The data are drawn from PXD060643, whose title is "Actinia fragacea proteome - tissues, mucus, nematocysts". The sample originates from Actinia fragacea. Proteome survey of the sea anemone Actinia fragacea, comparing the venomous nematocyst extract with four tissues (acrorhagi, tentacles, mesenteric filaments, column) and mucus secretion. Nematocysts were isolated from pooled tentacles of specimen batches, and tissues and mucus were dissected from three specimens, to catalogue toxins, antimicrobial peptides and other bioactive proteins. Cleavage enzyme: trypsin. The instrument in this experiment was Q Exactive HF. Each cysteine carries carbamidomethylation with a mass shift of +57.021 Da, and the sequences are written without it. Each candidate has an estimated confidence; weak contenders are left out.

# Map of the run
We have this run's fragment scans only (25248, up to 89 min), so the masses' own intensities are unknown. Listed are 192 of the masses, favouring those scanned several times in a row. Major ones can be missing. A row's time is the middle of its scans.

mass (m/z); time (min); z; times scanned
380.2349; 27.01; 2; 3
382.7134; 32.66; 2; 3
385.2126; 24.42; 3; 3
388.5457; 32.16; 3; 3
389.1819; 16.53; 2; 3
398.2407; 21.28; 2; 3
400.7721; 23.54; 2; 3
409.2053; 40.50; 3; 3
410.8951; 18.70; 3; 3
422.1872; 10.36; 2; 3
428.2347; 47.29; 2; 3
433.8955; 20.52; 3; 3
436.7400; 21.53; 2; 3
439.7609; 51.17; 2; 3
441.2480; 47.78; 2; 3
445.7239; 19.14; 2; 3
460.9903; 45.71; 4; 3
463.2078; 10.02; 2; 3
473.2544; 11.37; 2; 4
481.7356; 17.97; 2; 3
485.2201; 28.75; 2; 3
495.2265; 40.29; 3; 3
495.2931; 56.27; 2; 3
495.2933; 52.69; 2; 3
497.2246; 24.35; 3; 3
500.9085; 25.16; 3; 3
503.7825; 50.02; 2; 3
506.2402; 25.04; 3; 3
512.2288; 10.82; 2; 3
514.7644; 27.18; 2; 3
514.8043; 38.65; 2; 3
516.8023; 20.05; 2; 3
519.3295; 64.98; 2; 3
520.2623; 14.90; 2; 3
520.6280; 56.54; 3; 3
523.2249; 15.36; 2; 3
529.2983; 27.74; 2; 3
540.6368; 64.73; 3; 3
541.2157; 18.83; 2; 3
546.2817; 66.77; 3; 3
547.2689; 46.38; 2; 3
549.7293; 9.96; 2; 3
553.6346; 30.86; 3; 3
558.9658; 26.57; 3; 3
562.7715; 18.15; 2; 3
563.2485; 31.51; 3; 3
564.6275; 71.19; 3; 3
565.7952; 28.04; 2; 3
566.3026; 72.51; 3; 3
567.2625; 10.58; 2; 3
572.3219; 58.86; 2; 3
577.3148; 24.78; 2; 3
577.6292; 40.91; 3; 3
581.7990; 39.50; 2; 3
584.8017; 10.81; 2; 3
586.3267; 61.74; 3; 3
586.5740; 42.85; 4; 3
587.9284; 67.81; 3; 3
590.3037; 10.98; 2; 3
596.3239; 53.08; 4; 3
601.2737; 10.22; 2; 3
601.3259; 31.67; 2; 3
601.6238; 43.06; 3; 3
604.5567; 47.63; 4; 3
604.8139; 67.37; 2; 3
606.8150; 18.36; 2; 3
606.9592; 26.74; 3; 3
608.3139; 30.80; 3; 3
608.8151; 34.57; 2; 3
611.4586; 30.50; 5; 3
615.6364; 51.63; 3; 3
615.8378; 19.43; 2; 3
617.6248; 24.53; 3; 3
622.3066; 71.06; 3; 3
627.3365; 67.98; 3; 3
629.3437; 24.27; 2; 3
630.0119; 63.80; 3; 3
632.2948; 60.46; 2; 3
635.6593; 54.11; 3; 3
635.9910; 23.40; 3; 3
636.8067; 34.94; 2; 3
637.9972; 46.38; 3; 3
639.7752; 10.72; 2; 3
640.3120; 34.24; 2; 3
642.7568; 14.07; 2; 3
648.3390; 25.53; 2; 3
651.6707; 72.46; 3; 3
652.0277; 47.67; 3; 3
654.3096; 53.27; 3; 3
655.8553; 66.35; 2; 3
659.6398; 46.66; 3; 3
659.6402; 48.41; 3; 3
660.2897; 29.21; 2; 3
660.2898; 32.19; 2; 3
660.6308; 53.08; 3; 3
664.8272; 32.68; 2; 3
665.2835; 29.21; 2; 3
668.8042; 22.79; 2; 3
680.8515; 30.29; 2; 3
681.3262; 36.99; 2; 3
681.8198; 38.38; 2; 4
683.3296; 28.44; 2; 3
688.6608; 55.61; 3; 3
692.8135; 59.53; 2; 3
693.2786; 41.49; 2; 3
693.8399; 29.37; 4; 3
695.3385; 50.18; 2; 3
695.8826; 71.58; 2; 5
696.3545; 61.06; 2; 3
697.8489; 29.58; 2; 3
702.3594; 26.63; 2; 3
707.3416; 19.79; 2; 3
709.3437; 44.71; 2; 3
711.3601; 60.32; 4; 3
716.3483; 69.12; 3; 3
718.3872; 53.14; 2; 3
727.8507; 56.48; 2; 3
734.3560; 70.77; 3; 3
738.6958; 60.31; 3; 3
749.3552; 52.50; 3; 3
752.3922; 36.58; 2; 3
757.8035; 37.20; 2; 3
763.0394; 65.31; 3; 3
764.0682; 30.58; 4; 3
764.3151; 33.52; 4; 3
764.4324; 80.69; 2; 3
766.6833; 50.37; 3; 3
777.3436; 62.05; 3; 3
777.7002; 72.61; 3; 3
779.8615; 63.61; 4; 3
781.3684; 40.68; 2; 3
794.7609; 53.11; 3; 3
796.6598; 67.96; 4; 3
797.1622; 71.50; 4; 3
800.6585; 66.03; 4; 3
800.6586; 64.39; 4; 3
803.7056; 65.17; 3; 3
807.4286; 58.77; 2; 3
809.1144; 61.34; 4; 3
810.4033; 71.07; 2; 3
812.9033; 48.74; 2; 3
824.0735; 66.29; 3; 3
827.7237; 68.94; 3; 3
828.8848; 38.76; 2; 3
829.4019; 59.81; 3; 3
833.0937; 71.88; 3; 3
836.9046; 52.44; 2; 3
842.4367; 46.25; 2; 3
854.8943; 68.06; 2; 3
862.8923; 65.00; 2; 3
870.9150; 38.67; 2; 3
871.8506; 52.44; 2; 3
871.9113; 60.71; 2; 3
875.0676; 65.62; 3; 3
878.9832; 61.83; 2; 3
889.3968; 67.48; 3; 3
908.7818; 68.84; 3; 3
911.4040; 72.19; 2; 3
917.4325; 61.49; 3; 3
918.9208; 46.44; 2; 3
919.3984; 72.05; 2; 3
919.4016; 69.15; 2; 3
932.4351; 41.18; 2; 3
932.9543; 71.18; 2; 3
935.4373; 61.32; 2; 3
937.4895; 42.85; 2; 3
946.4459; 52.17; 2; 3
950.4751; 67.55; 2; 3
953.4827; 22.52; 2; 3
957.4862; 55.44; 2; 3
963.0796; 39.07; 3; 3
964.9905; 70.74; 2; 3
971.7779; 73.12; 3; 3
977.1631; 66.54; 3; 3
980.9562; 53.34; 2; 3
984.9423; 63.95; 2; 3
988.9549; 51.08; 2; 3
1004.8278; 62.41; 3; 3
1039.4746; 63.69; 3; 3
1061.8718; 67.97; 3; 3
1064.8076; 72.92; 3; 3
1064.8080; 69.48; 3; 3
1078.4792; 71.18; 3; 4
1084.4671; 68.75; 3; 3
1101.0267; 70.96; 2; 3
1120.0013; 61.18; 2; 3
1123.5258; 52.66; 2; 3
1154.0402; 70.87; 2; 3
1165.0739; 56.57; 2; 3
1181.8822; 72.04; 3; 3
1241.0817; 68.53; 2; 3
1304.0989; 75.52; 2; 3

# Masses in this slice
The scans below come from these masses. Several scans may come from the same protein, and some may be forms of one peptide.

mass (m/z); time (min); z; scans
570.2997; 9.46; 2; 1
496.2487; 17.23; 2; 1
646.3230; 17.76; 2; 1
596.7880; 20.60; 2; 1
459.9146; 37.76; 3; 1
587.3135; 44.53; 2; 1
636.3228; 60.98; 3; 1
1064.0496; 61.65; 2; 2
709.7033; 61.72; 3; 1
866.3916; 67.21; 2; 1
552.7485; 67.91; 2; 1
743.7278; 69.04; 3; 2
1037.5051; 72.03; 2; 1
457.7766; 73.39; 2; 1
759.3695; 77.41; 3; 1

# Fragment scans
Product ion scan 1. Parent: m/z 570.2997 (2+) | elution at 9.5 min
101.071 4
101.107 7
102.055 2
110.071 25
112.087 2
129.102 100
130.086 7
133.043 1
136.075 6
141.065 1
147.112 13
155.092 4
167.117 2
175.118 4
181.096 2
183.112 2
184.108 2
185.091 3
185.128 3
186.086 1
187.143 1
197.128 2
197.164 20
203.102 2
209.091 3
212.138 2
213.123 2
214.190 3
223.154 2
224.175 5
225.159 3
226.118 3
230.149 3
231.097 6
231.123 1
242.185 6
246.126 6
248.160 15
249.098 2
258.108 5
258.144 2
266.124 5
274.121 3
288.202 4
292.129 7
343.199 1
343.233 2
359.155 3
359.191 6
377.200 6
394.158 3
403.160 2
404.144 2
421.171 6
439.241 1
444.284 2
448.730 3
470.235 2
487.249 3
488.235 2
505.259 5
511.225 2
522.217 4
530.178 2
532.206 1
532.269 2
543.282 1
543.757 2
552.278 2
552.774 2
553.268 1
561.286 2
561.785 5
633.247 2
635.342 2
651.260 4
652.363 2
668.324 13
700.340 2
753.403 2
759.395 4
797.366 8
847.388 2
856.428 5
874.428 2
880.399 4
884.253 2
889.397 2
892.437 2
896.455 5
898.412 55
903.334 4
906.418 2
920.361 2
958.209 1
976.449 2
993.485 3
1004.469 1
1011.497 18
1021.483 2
Annotation: 147.112 is y1 +K; 248.160 is y2 +T; 377.200 is y3 +E; 505.259 is y4 +Q; 668.324 is y5 +Y; 797.366 is y6 +E; 898.412 is y7 +T; 1011.497 is y8 +I; 242.185 is b2 +KI; 343.233 is b3 +T; 635.342 is b5 +EY; 892.437 is b7 +QE; 993.485 is b8 +T; 129.102 is y1-18; 130.086 is y1-17; 230.149 is y2-18; 359.191 is y3-18; 487.249 is y4-18; 488.235 is y4-17; 880.399 is y7-18; 224.175 is b2-18; 225.159 is b2-17; 874.428 is b7-18; 976.449 is b8-17; 101.107 is a1; 214.190 is a2; 561.785 is precursor-17(2+); 359.155 is QET internal; 394.158 is TEY internal; 403.160 is EYQ-18 internal; 421.171 is EYQ internal; 522.217 is TEYQ internal; 101.071 is immonium Q; 102.055 is immonium E; 136.075 is immonium Y
Top hit: KITEYQETK (prob. 99%)

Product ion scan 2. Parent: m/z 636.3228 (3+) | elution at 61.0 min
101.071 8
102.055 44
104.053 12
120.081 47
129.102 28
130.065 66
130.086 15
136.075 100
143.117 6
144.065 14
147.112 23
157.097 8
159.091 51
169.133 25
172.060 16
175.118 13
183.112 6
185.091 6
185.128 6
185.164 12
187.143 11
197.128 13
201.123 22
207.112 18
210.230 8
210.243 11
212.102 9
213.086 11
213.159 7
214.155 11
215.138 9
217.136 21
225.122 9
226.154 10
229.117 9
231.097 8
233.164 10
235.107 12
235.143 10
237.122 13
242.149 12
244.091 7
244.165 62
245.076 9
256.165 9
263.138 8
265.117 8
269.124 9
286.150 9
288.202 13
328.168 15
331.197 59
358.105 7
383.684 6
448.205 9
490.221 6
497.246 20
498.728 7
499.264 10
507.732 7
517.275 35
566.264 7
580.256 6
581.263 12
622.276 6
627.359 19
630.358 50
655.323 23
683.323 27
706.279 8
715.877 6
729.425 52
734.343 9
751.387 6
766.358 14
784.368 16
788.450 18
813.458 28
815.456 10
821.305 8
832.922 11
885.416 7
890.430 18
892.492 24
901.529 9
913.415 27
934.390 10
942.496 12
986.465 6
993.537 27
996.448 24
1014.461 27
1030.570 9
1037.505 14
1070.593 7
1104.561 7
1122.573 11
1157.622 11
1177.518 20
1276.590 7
Annotation: 147.112 is y1 +K; 244.165 is y2 +P; 331.197 is y3 +S; 517.275 is y4 +W; 630.358 is y5 +L; 729.425 is y6 +V; 892.492 is y7 +Y; 993.537 is y8 +T; 1122.573 is y9 +E; 286.150 is b2 +ER; 497.246 is b4 +PN; 683.323 is b5 +W; 784.368 is b6 +T; 913.415 is b7 +E; 1014.461 is b8 +T; 507.732 is b8(2+); 1177.518 is b9 +Y; 1276.590 is b10 +V; 129.102 is y1-18; 130.086 is y1-17; 226.154 is y2-18; 157.097 is y3-18(2+); 499.264 is y4-18; 1104.561 is y9-18; 269.124 is b2-17; 766.358 is b6-18; 383.684 is b6-18(2+); 448.205 is b7-18(2+); 996.448 is b8-18; 498.728 is b8-18(2+); 580.256 is b9-18(2+); 102.055 is a1; 885.416 is a7; 986.465 is a8; 185.091 is SP internal; 185.164 is VL-28 internal; 212.102 is PN internal; 213.086 is TE-18 internal; 213.159 is VL internal; 231.097 is TE internal; 235.143 is YV-28 internal; 237.122 is TY-28 internal; 263.138 is YV internal; 265.117 is TY internal; 136.075 is immonium Y; 159.091 is immonium W
Top hit: ERPNWTETYVLWSPK via the M+1 peak (prob. 99%)

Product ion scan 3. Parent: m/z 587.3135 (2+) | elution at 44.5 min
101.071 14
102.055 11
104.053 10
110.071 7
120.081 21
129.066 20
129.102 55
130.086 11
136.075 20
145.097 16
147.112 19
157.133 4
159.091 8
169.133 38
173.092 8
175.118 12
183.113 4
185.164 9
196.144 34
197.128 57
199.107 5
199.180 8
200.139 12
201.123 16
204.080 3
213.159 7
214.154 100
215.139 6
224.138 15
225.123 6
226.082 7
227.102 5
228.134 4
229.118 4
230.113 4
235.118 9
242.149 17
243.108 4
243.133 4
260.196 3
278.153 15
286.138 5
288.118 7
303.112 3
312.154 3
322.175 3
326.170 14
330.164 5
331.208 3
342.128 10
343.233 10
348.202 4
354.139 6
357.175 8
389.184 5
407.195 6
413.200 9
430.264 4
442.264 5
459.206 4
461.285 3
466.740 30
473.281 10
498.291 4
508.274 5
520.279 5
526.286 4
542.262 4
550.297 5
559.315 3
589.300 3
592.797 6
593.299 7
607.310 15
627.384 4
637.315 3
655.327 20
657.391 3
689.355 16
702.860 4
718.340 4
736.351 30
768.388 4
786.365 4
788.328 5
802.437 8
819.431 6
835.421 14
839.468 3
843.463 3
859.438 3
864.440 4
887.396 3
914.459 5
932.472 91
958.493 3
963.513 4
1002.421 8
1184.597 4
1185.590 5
Annotation: 147.112 is y1 +K; 278.153 is y2 +M; 407.195 is y3 +E; 520.279 is y4 +L; 607.310 is y5 +S; 736.351 is y6 +E; 835.421 is y7 +V; 932.472 is y8 +P; 466.740 is y8(2+); 242.149 is b2 +QI; 129.102 is y1-18; 130.086 is y1-17; 389.184 is y3-18; 589.300 is y5-18; 718.340 is y6-18; 914.459 is y8-18; 224.138 is b2-18; 225.123 is b2-17; 322.175 is b3-17; 637.315 is b6-17; 101.071 is a1; 214.154 is a2; 312.154 is ESL-18 internal; 326.170 is PVE internal; 330.164 is ESL internal; 413.200 is PVES internal; 459.206 is ESLE internal; 526.286 is PVESL internal; 655.327 is PVESLE internal; 102.055 is immonium E; 104.053 is immonium M
Top hit: QIPVESLEMK (prob. 99%)
Probably mixed in: LKPHLLTQEVPEDWDAKPVK [z=4] - 343.233 is y3; 657.391 is y6; 958.493 is y8; 1184.597 is y10

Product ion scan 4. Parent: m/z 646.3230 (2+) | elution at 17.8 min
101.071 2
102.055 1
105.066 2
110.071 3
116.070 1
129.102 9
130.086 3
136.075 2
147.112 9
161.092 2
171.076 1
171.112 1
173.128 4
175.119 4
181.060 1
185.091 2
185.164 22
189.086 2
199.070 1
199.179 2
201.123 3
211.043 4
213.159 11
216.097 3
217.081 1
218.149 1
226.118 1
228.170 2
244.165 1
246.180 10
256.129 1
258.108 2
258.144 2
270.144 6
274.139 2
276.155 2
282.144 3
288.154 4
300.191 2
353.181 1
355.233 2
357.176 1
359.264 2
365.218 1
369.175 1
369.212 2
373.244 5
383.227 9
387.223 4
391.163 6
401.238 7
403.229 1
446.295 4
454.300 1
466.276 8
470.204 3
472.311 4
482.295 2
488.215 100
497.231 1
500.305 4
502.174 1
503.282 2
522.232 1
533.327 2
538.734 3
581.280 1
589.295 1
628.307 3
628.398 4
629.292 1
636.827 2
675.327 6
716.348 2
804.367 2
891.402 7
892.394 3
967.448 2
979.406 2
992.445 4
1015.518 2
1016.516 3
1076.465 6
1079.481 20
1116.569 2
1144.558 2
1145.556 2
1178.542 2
Annotation: 147.112 is y1 +K; 246.180 is y2 +V; 503.282 is y4 +EQ; 675.327 is y6 +GD; 804.367 is y7 +E; 891.402 is y8 +S; 992.445 is y9 +T; 1079.481 is y10 +S; 1178.542 is y11 +V; 213.159 is b2 +LV; 300.191 is b3 +S; 401.238 is b4 +T; 129.102 is y1-18; 130.086 is y1-17; 228.170 is y2-18; 488.215 is y9-17(2+); 383.227 is b4-18; 185.164 is a2; 373.244 is a4; 161.092 is ST-28 internal; 171.076 is ST-18 internal; 189.086 is ST internal; 199.070 is SE-18 internal; 217.081 is SE internal; 258.108 is EQ internal; 270.144 is VST-18 internal; 288.154 is VST internal; 357.176 is EQV internal; 101.071 is immonium Q; 102.055 is immonium E
Top hit: LVSTSEGDEQVK (prob. 99%)

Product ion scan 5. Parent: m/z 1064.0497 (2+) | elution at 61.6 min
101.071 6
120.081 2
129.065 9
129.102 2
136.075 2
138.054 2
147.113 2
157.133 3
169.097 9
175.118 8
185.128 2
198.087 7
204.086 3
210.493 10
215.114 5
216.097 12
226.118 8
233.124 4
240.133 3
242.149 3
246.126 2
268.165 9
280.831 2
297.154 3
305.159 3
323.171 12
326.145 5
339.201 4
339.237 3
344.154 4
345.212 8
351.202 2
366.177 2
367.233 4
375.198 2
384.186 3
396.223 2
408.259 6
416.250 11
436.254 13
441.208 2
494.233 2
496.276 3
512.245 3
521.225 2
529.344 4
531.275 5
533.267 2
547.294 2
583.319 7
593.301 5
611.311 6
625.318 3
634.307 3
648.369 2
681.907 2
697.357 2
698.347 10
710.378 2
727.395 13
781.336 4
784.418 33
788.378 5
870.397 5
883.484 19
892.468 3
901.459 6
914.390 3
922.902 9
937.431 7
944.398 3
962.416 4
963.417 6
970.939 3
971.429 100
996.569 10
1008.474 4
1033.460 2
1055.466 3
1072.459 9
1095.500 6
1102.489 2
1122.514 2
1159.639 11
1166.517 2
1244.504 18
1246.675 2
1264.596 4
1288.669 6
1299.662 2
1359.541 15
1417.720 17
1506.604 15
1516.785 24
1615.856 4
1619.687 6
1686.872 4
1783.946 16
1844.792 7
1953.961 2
Annotation: 147.113 is y1 +K; 345.212 is y3 +PT; 416.250 is y4 +A; 531.275 is y5 +D; 727.395 is y7 +PV; 784.418 is y8 +G; 883.484 is y9 +V; 996.569 is y10 +I; 1159.639 is y11 +Y; 1288.669 is y12 +E; 1417.720 is y13 +E; 1516.785 is y14 +V; 1615.856 is y15 +V; 1686.872 is y16 +A; 1783.946 is y17 +P; 892.468 is y17(2+); 129.065 is b2 +GA; 216.097 is b3 +S; 344.154 is b4 +Q; 441.208 is b5 +P; 512.245 is b6 +A; 611.311 is b7 +V; 710.378 is b8 +V; 129.102 is y1-18; 198.087 is b3-18; 326.145 is b4-18; 494.233 is b6-18; 593.301 is b7-18; 101.071 is a2; 583.319 is a7; 268.165 is PAV internal; 297.154 is QPA internal; 367.233 is PAVV internal; 384.186 is ASQP internal; 396.223 is QPAV internal; 496.276 is PAVVE internal; 521.225 is VEEY internal; 625.318 is PAVVEE internal; 136.075 is immonium Y
Top hit: GASQPAVVEEYIVGPVDAPTK (prob. 99%)

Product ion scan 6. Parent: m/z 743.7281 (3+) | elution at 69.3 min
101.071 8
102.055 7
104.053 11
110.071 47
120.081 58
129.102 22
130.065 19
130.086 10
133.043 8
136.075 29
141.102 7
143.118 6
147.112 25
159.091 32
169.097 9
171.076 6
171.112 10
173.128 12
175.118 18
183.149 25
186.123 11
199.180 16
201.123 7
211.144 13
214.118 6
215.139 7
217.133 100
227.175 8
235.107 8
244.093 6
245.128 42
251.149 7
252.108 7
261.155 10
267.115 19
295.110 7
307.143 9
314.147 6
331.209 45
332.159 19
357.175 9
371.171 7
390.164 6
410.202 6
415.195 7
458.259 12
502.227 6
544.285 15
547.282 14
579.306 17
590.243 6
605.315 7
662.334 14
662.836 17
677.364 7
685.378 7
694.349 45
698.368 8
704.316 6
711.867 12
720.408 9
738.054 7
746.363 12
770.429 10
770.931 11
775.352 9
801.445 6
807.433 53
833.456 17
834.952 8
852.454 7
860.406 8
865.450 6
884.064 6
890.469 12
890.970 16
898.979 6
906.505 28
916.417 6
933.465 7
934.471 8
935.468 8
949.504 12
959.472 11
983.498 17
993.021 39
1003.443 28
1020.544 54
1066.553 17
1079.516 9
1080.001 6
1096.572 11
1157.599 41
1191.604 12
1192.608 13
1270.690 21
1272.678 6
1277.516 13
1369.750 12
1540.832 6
Annotation: 175.118 is y1 +R; 331.209 is y3 +VG; 547.282 is y5 +TD; 694.349 is y6 +F; 807.433 is y7 +I; 906.505 is y8 +V; 1020.544 is y9 +N; 1157.599 is y10 +H; 579.306 is y10(2+); 1270.690 is y11 +L; 1369.750 is y12 +V; 685.378 is y12(2+); 770.429 is y14(2+) +GI; 834.952 is y15(2+) +E; 898.979 is y16(2+) +Q; 949.504 is y17(2+) +T; 993.021 is y18(2+) +S; 1066.553 is y19(2+) +F; 245.128 is b2 +PF; 332.159 is b3 +S; 860.406 is b8; 959.472 is b9 +V; 605.315 is b11(2+) +LH; 662.334 is b12(2+) +N; 711.867 is b13(2+) +V; 890.469 is y16-17(2+); 314.147 is b3-18; 415.195 is b4-18; 1191.604 is b11-18; 1192.608 is b11-17; 217.133 is a2; 738.054 is precursor-17(3+); 143.118 is GI-28 internal; 171.112 is GI internal; 186.123 is NV-28 internal; 214.118 is NV internal; 235.107 is FS internal; 251.149 is LH internal; 252.108 is HN internal; 101.071 is immonium Q; 102.055 is immonium E; 110.071 is immonium H; 120.081 is immonium F; 662.836 is b12(2+) 13C; 770.931 is y14(2+) 13C; 890.970 is y16-17(2+) 13C
Top hit: PFSTQEGIVLHNVIFTDVGR (prob. 99%)

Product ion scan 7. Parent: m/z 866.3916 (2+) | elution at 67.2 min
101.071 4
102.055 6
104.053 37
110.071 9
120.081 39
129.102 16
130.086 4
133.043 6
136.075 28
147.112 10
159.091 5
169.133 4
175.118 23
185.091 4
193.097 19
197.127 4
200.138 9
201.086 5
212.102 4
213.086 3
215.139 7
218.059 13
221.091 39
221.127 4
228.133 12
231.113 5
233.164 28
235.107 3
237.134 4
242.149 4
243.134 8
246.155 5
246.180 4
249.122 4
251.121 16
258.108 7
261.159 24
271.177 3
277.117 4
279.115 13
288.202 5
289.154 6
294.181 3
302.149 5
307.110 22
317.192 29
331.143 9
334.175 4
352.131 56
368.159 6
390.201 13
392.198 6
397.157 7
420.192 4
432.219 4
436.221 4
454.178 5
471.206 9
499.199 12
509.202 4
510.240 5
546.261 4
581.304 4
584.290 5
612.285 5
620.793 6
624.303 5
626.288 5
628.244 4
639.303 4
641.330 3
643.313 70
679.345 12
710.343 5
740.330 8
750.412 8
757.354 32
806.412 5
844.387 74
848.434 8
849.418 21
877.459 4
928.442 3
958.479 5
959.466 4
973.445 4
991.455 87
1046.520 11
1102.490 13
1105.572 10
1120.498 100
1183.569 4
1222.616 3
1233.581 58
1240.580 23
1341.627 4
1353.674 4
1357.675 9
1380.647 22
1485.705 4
Annotation: 175.118 is y1 +R; 246.155 is y2 +A; 317.192 is y3 +A; 432.219 is y4 +D; 546.261 is y5 +N; 643.313 is y6 +P; 757.354 is y7 +N; 844.387 is y8 +S; 991.455 is y9 +F; 1120.498 is y10 +E; 1233.581 is y11 +L; 1380.647 is y12 +F; 221.091 is b2 +GY; 352.131 is b3 +M; 499.199 is b4 +F; 612.285 is b5 +L; 626.288 is y6-17; 740.330 is y7-17; 973.445 is y9-18; 1102.490 is y10-18; 193.097 is a2; 471.206 is a4; 584.290 is a5; 212.102 is NP internal; 215.139 is LE-28 internal; 233.164 is FL-28 internal; 235.107 is FS internal; 243.134 is LE internal; 249.122 is EF-28 internal; 251.121 is MF-28 internal; 258.108 is DAA internal; 261.159 is FL internal; 277.117 is EF internal; 279.115 is MF internal; 390.201 is FLE internal; 392.198 is MFL internal; 102.055 is immonium E; 104.053 is immonium M; 120.081 is immonium F; 136.075 is immonium Y
Top hit: GYMFLEFSNPNDAAR (prob. 99%)

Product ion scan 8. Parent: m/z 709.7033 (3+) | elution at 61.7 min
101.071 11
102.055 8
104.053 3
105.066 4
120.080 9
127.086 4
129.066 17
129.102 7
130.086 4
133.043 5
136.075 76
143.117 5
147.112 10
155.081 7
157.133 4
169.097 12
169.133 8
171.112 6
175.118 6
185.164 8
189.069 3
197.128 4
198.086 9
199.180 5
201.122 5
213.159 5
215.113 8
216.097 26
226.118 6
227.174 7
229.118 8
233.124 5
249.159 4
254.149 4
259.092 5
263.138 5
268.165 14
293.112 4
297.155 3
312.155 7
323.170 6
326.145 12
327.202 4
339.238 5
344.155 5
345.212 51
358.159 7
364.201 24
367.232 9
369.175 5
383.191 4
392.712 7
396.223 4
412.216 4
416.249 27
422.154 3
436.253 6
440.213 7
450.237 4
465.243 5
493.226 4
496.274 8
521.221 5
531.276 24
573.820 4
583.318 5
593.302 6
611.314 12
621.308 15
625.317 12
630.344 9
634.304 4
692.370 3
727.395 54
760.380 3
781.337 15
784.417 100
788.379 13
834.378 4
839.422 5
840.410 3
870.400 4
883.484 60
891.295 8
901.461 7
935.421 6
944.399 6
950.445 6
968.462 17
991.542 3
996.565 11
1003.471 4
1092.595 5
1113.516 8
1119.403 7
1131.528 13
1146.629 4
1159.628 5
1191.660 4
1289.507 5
The same neutral mass as scan 5, in a different charge state and at about the same time. Recurring here: that scan's y3, y4, y5, y7, y8, y9, y10 and y11.
Annotation: 147.112 is y1 +K; 345.212 is y3 +PT; 416.249 is y4 +A; 531.276 is y5 +D; 630.344 is y6 +V; 727.395 is y7 +P; 364.201 is y7(2+); 784.417 is y8 +G; 392.712 is y8(2+); 883.484 is y9 +V; 996.565 is y10 +I; 1159.628 is y11 +Y; 129.066 is b2 +GA; 216.097 is b3 +S; 344.155 is b4 +Q; 611.314 is b7 +PAV; 839.422 is b9 +VE; 968.462 is b10 +E; 1131.528 is b11 +Y; 129.102 is y1-18; 130.086 is y1-17; 327.202 is y3-18; 198.086 is b3-18; 326.145 is b4-18; 593.302 is b7-18; 692.370 is b8-18; 950.445 is b10-18; 1113.516 is b11-18; 101.071 is a2; 583.318 is a7; 127.086 is GP-28 internal; 143.117 is AV-28 internal; 155.081 is GP internal; 169.097 is PA internal; 169.133 is PV-28 internal; 171.112 is AV internal; 185.164 is IV-28 internal; 197.128 is PV internal; 201.122 is VE-28 internal; 213.159 is IV internal; 226.118 is QP internal; 229.118 is VE internal; 254.149 is VGP internal; 259.092 is EE internal; 268.165 is PAV internal; 293.112 is EY internal; 297.155 is QPA internal; 312.155 is PVD internal; 358.159 is VEE internal; 367.232 is PAVV internal; 369.175 is GPVD internal; 383.191 is PVDA internal; 396.223 is QPAV internal; 422.154 is EEY internal; 496.274 is PAVVE internal; 521.221 is VEEY internal; 625.317 is PAVVEE internal; 102.055 is immonium E; 136.075 is immonium Y
Top hit: GASQPAVVEEYIVGPVDAPTK (prob. 99%)

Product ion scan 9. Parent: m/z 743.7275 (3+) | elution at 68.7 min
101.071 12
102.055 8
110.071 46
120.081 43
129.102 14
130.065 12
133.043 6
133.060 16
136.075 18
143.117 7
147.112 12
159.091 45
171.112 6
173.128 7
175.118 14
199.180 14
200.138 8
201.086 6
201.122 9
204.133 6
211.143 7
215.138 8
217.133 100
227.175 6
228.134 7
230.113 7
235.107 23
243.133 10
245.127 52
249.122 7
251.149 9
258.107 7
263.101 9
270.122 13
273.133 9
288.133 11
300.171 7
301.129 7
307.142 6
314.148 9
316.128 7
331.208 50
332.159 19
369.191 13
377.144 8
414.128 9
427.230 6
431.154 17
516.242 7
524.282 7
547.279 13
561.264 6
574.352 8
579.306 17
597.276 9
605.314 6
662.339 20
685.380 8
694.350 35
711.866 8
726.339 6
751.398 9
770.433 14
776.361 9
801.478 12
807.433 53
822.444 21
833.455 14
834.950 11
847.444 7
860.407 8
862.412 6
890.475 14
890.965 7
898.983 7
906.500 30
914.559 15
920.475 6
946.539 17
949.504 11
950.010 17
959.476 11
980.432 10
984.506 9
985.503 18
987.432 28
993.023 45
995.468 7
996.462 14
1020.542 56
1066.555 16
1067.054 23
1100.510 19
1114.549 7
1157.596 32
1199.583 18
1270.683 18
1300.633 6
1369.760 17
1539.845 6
The same precursor as scan 6. The peaks in common include scan 6's y12, y12(2+), y14(2+), y15(2+), y16(2+), y17(2+), y18(2+) and y19(2+).
Annotation: 175.118 is y1 +R; 331.208 is y3 +VG; 547.279 is y5 +TD; 694.350 is y6 +F; 807.433 is y7 +I; 906.500 is y8 +V; 1020.542 is y9 +N; 1157.596 is y10 +H; 579.306 is y10(2+); 1270.683 is y11 +L; 1369.760 is y12 +V; 685.380 is y12(2+); 1539.845 is y14 +GI; 770.433 is y14(2+); 834.950 is y15(2+) +E; 898.983 is y16(2+) +Q; 949.504 is y17(2+) +T; 993.023 is y18(2+) +S; 1066.555 is y19(2+) +F; 245.127 is b2 +PF; 332.159 is b3 +S; 561.264 is b5 +TQ; 860.407 is b8 +EGI; 959.476 is b9 +V; 605.314 is b11(2+) +LH; 662.339 is b12(2+) +N; 711.866 is b13(2+) +V; 890.475 is y16-17(2+); 984.506 is y18-17(2+); 314.148 is b3-18; 217.133 is a2; 143.117 is GI-28 internal; 171.112 is GI internal; 230.113 is TQ internal; 235.107 is FS internal; 249.122 is FT internal; 251.149 is LH internal; 258.107 is QE internal; 101.071 is immonium Q; 102.055 is immonium E; 110.071 is immonium H; 120.081 is immonium F; 950.010 is y17(2+) 13C; 1067.054 is y19(2+) 13C
Top hit: PFSTQEGIVLHNVIFTDVGR (prob. 99%)

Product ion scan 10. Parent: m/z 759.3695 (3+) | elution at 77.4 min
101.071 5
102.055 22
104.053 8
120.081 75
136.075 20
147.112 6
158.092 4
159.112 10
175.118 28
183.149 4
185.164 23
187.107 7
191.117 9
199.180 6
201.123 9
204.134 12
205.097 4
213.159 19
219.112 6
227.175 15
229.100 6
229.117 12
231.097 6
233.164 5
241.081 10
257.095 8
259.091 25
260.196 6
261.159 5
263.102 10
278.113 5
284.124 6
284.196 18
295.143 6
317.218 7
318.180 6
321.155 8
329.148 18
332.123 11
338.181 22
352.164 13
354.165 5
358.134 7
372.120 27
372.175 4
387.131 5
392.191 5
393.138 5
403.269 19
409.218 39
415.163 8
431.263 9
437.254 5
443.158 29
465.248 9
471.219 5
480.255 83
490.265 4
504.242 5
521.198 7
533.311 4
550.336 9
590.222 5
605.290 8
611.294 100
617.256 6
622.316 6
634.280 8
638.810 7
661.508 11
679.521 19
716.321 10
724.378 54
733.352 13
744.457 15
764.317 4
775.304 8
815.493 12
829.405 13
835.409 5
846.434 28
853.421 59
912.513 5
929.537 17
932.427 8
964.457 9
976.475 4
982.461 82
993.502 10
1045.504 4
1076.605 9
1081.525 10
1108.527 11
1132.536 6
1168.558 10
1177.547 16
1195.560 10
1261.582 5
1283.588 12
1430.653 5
Annotation: 175.118 is y1 +R; 338.181 is y2 +Y; 409.218 is y3 +A; 480.255 is y4 +A; 611.294 is y5 +M; 724.378 is y6 +L; 853.421 is y7 +E; 982.461 is y8 +E; 1081.525 is y9 +V; 1168.558 is y10 +S; 1283.588 is y11 +D; 1430.653 is y12 +F; 213.159 is b2 +VL; 490.265 is b4 +YN; 605.290 is b5 +D; 733.352 is b6 +Q; 846.434 is b7 +L; 993.502 is b8 +F; 1108.527 is b9 +D; 1195.560 is b10 +S; 158.092 is y1-17; 321.155 is y2-17; 392.191 is y3-17; 835.409 is y7-18; 964.457 is y8-18; 716.321 is b6-17; 829.405 is b7-17; 976.475 is b8-17; 1177.547 is b10-18; 185.164 is a2; 159.112 is SV-28 internal; 187.107 is SV internal; 201.123 is VE-28 internal; 229.117 is VE internal; 231.097 is EE-28 internal; 233.164 is LF-28 internal; 241.081 is EE-18 internal; 259.091 is EE internal; 261.159 is LF internal; 263.102 is FD internal; 278.113 is YN internal; 354.165 is EEL-18 internal; 358.134 is NDQ internal; 372.175 is EEL internal; 393.138 is YND internal; 471.219 is NDQL internal; 504.242 is DQLF internal; 521.198 is YNDQ internal; 101.071 is immonium Q; 102.055 is immonium E; 104.053 is immonium M; 120.081 is immonium F; 136.075 is immonium Y
Top hit: VLYNDQLFDSVEELMAAYR (prob. 99%)

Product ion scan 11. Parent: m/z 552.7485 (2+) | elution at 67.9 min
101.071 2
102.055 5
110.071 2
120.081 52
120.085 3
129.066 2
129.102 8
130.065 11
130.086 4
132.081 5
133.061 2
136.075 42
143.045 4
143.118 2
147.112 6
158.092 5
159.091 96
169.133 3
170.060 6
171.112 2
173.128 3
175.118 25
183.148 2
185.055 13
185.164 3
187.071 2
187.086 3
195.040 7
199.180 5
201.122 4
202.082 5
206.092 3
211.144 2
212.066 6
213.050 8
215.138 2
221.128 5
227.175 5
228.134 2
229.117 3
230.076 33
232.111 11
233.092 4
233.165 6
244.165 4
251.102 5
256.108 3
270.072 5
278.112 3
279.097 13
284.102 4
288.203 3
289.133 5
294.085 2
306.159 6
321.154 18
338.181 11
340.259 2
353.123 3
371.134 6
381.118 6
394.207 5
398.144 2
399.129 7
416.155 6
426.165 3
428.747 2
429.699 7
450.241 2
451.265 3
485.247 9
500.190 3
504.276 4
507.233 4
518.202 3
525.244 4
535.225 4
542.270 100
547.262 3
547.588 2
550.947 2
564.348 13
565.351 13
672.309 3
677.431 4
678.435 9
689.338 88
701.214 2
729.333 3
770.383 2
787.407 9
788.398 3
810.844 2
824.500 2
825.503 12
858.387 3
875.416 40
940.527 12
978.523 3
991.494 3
Annotation: 175.118 is y1 +R; 338.181 is y2 +Y; 485.247 is y3 +F; 542.270 is y4 +G; 689.338 is y5 +F; 875.416 is y6 +W; 230.076 is b2 +DN; 416.155 is b3 +W; 158.092 is y1-17; 321.154 is y2-17; 525.244 is y4-17; 672.309 is y5-17; 858.387 is y6-17; 429.699 is y6-17(2+); 212.066 is b2-18; 213.050 is b2-17; 398.144 is b3-18; 399.129 is b3-17; 202.082 is a2; 120.081 is immonium F; 136.075 is immonium Y; 159.091 is immonium W
Top hit: DNWFGFYR (prob. 99%)

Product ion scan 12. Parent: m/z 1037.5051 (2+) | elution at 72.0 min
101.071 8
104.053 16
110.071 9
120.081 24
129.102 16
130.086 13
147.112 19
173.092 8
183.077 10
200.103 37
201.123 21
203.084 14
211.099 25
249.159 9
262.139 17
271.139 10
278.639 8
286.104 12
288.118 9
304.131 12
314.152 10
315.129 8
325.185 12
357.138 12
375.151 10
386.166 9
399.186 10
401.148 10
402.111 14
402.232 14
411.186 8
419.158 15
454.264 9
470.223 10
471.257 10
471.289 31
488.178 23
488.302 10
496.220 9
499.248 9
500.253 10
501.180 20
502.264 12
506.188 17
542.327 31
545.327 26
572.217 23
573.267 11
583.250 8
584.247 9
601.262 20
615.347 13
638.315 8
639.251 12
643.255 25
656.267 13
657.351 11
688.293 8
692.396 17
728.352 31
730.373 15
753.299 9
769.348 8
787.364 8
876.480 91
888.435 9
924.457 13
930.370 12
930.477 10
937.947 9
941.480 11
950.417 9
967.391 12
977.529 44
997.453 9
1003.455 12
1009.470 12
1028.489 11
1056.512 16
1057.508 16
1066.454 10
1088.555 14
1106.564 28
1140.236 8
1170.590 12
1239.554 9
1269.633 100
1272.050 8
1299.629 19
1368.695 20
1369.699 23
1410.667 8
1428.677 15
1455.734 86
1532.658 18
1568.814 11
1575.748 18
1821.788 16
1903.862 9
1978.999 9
Annotation: 147.112 is y1 +K; 262.139 is y2 +D; 488.302 is y4 +LI; 545.327 is y5 +G; 692.396 is y6 +F; 876.480 is y8 +PS; 977.529 is y9 +T; 1106.564 is y10 +E; 1269.633 is y11 +Y; 1368.695 is y12 +V; 1455.734 is y13 +S; 1568.814 is y14 +I; 203.084 is b2 +MA; 304.131 is b3 +T; 419.158 is b4 +D; 506.188 is b5 +S; 129.102 is y1-18; 130.086 is y1-17; 1088.555 is y10-18; 401.148 is b4-18; 488.178 is b5-18; 601.262 is b6-18; 688.293 is b7-18; 787.364 is b8-18; 950.417 is b9-18; 1028.489 is precursor-18(2+); 173.092 is AT internal; 201.123 is SI internal; 288.118 is ATD internal; 375.151 is ATDS internal; 502.264 is PSFGL internal; 615.347 is PSFGLI internal; 104.053 is immonium M; 120.081 is immonium F; 1369.699 is y12 13C
Top hit: MATDSISVYETPSFGLIDK (prob. 99%)

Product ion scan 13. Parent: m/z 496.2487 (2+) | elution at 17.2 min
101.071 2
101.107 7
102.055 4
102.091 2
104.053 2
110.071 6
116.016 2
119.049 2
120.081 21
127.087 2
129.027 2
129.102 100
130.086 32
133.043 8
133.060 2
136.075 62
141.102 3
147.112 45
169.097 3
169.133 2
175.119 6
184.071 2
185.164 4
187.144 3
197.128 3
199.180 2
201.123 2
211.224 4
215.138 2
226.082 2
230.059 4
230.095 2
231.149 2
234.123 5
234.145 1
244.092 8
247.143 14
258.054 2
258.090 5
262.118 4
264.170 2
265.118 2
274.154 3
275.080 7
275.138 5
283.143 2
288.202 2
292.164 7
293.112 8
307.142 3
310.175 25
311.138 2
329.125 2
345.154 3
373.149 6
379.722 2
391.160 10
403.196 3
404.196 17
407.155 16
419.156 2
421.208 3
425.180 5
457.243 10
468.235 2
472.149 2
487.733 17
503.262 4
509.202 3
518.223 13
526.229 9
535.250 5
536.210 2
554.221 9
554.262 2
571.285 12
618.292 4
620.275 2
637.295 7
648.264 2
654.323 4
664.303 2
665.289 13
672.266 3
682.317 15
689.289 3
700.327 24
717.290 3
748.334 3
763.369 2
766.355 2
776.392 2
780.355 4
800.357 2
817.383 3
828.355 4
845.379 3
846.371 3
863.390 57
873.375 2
Annotation: 147.112 is y1 +K; 310.175 is y2 +Y; 457.243 is y3 +F; 700.327 is y5 +QD; 863.390 is y6 +Y; 292.164 is b2 +KY; 535.250 is b4 +QD; 682.317 is b5 +F; 845.379 is b6 +Y; 129.102 is y1-18; 130.086 is y1-17; 554.262 is y4-18; 846.371 is y6-17; 274.154 is b2-18; 275.138 is b2-17; 403.196 is b3-17; 518.223 is b4-17; 664.303 is b5-18; 665.289 is b5-17; 828.355 is b6-17; 101.107 is a1; 264.170 is a2; 654.323 is a5; 817.383 is a6; 487.733 is precursor-17(2+); 244.092 is QD internal; 283.143 is FY-28 internal; 311.138 is FY internal; 391.160 is QDF internal; 407.155 is YQD internal; 554.221 is YQDF internal; 101.071 is immonium Q; 120.081 is immonium F; 136.075 is immonium Y
Top hit: KYQDFYK (prob. 98%)

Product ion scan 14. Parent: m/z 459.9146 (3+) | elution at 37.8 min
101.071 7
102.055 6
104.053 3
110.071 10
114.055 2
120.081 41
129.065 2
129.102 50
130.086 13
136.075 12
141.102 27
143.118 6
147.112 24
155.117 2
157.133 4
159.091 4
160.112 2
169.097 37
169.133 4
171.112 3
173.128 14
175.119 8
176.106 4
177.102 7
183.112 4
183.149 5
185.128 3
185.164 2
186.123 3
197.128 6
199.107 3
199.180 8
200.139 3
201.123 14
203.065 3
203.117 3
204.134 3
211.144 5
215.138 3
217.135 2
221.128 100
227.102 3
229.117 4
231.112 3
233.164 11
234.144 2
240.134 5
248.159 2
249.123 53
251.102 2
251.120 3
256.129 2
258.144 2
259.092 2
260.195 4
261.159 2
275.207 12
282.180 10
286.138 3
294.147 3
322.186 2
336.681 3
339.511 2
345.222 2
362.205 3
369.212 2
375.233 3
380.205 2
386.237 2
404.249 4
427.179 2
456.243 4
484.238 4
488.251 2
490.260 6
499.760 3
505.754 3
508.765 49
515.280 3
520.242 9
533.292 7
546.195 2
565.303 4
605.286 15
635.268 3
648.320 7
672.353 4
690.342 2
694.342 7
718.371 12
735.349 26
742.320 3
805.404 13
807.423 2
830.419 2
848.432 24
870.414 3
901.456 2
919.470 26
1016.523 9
Annotation: 147.112 is y1 +K; 275.207 is y2 +K; 404.249 is y3 +E; 533.292 is y4 +E; 648.320 is y5 +D; 735.349 is y6 +S; 848.432 is y7 +L; 919.470 is y8 +A; 1016.523 is y9 +P; 508.765 is y9(2+); 339.511 is y9(3+); 565.303 is y10(2+) +I; 249.123 is b2 +TF; 362.205 is b3 +I; 129.102 is y1-18; 130.086 is y1-17; 386.237 is y3-18; 515.280 is y4-18; 258.144 is y4-18(2+); 830.419 is y7-18; 901.456 is y8-18; 499.760 is y9-18(2+); 231.112 is b2-18; 221.128 is a2; 141.102 is PA-28 internal; 157.133 is AL-28 internal; 169.097 is PA internal; 173.128 is LS-28 internal; 183.112 is LS-18 internal; 183.149 is IP-28 internal; 185.128 is AL internal; 201.123 is LS internal; 203.065 is SD internal; 211.144 is IP internal; 233.164 is FI-28 internal; 259.092 is EE internal; 261.159 is FI internal; 282.180 is IPA internal; 369.212 is PALS internal; 484.238 is PALSD internal; 102.055 is immonium E; 120.081 is immonium F
Top hit: TFIPALSDEEKK (prob. 99%)

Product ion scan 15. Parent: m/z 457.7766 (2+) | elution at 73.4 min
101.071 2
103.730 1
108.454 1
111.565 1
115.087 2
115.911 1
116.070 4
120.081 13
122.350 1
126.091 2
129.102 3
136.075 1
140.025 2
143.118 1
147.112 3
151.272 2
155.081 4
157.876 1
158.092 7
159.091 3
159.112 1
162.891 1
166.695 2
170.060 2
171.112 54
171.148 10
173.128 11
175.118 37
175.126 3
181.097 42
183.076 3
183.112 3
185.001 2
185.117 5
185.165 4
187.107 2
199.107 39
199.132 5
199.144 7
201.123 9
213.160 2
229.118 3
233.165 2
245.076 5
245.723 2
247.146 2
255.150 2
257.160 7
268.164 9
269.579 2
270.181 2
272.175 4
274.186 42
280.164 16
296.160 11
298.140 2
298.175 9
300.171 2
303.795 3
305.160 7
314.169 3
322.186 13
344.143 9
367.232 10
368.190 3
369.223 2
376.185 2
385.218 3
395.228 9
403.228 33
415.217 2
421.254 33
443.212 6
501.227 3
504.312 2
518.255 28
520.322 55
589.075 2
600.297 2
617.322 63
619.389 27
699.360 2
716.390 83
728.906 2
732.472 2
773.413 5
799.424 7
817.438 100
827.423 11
Annotation: 175.118 is y1 +R; 322.186 is y2 +F; 421.254 is y3 +V; 520.322 is y4 +V; 619.389 is y5 +V; 732.472 is y6 +I; 183.076 is b2 +[-17.0265]-QA; 296.160 is b3 +I; 395.228 is b4 +V; 158.092 is y1-17; 305.160 is y2-17; 155.081 is a2; 268.164 is a3; 367.232 is a4; 101.071 is immonium Q; 120.081 is immonium F
Top hit: [-17.0265]-QAIVVVFR (prob. 99%)

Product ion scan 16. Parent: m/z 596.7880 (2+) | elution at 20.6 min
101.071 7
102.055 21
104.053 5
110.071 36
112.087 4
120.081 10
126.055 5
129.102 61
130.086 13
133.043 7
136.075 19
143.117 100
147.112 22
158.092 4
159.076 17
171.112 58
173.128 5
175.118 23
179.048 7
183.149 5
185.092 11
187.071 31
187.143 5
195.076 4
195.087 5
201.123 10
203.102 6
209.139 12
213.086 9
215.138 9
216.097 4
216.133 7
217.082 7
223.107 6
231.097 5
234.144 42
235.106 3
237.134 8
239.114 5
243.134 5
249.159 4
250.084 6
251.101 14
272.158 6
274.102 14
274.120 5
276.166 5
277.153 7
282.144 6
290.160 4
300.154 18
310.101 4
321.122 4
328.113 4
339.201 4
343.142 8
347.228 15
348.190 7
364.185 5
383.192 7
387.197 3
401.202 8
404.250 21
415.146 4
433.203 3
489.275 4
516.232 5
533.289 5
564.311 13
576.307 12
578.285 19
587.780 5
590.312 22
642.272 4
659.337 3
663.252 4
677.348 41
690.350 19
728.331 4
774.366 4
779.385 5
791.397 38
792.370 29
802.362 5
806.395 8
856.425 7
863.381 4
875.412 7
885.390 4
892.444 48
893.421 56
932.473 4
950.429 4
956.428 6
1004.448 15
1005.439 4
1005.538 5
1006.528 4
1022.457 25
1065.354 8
Annotation: 147.112 is y1 +K; 234.144 is y2 +S; 347.228 is y3 +I; 404.250 is y4 +G; 533.289 is y5 +E; 590.312 is y6 +G; 677.348 is y7 +S; 792.370 is y8 +D; 893.421 is y9 +T; 1022.457 is y10 +E; 171.112 is b2 +GL; 300.154 is b3 +E; 401.202 is b4 +T; 516.232 is b5 +D; 129.102 is y1-18; 130.086 is y1-17; 216.133 is y2-18; 659.337 is y7-18; 774.366 is y8-18; 875.412 is y9-18; 1004.448 is y10-18; 1005.439 is y10-17; 282.144 is b3-18; 383.192 is b4-18; 642.272 is b7-18; 143.117 is a2; 272.158 is a3; 587.780 is precursor-18(2+); 159.076 is GE-28 internal; 173.128 is IS-28 internal; 187.071 is GE internal; 201.123 is IS internal; 203.102 is ET-28 internal; 213.086 is ET-18 internal; 215.138 is LE-28 internal; 217.082 is TD internal; 231.097 is ET internal; 243.134 is LE internal; 274.102 is SGE internal; 102.055 is immonium E
Top hit: GLETDSGEGISK (prob. 99%)

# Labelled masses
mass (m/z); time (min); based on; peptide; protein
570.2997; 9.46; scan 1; KITEYQETK; Eukaryotic translation initiation factor 3 subunit B (A0A6P8HUI6)
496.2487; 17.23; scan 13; KYQDFYK; acid phosphatase (A0A6P8I348)
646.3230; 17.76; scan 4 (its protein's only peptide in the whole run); LVSTSEGDEQVK; EH domain-binding protein 1-like isoform X1 (A0A6P8HTM4) (rests on one peptide)
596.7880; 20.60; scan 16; GLETDSGEGISK; Eukaryotic translation initiation factor 3 subunit B (A0A6P8HUI6)
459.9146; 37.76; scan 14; TFIPALSDEEKK; Amine oxidase (A0A6P8IRY0)
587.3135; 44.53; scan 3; QIPVESLEMK; Eukaryotic translation initiation factor 3 subunit B (A0A6P8HUI6)
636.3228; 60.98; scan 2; ERPNWTETYVLWSPK via the M+1 peak; Eukaryotic translation initiation factor 3 subunit B (A0A6P8HUI6)
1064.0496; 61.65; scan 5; GASQPAVVEEYIVGPVDAPTK; Amine oxidase (A0A6P8IRY0)
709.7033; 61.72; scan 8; GASQPAVVEEYIVGPVDAPTK; Amine oxidase (A0A6P8IRY0)
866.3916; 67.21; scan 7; GYMFLEFSNPNDAAR; Eukaryotic translation initiation factor 3 subunit B (A0A6P8HUI6)
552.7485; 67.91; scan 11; DNWFGFYR; Amine oxidase (A0A6P8IRY0)
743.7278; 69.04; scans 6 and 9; PFSTQEGIVLHNVIFTDVGR; Amine oxidase (A0A6P8IRY0)
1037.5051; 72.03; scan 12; MATDSISVYETPSFGLIDK; Eukaryotic translation initiation factor 3 subunit B (A0A6P8HUI6)
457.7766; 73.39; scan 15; [-17.0265]-QAIVVVFR; Amine oxidase (A0A6P8IRY0)
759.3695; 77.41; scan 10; VLYNDQLFDSVEELMAAYR; Amine oxidase (A0A6P8IRY0)

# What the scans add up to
- Scans 1, 2, 3, 7, 12 and 16: 6 peptides of Eukaryotic translation initiation factor 3 subunit B (LOC116293020, A0A6P8HUI6, Actinia tenebrosa). These scans cover residues 114-128, 212-226, 322-340, 434-443, 645-653 and 662-673 of its 693 residues.
- Scans 5, 6, 8, 9, 10, 11, 14 and 15: 6 peptides of Amine oxidase (LOC116304326, A0A6P8IRY0, Actinia tenebrosa). These scans cover residues 129-157, 176-195, 235-242, 273-291 and 298-309 of its 313 residues.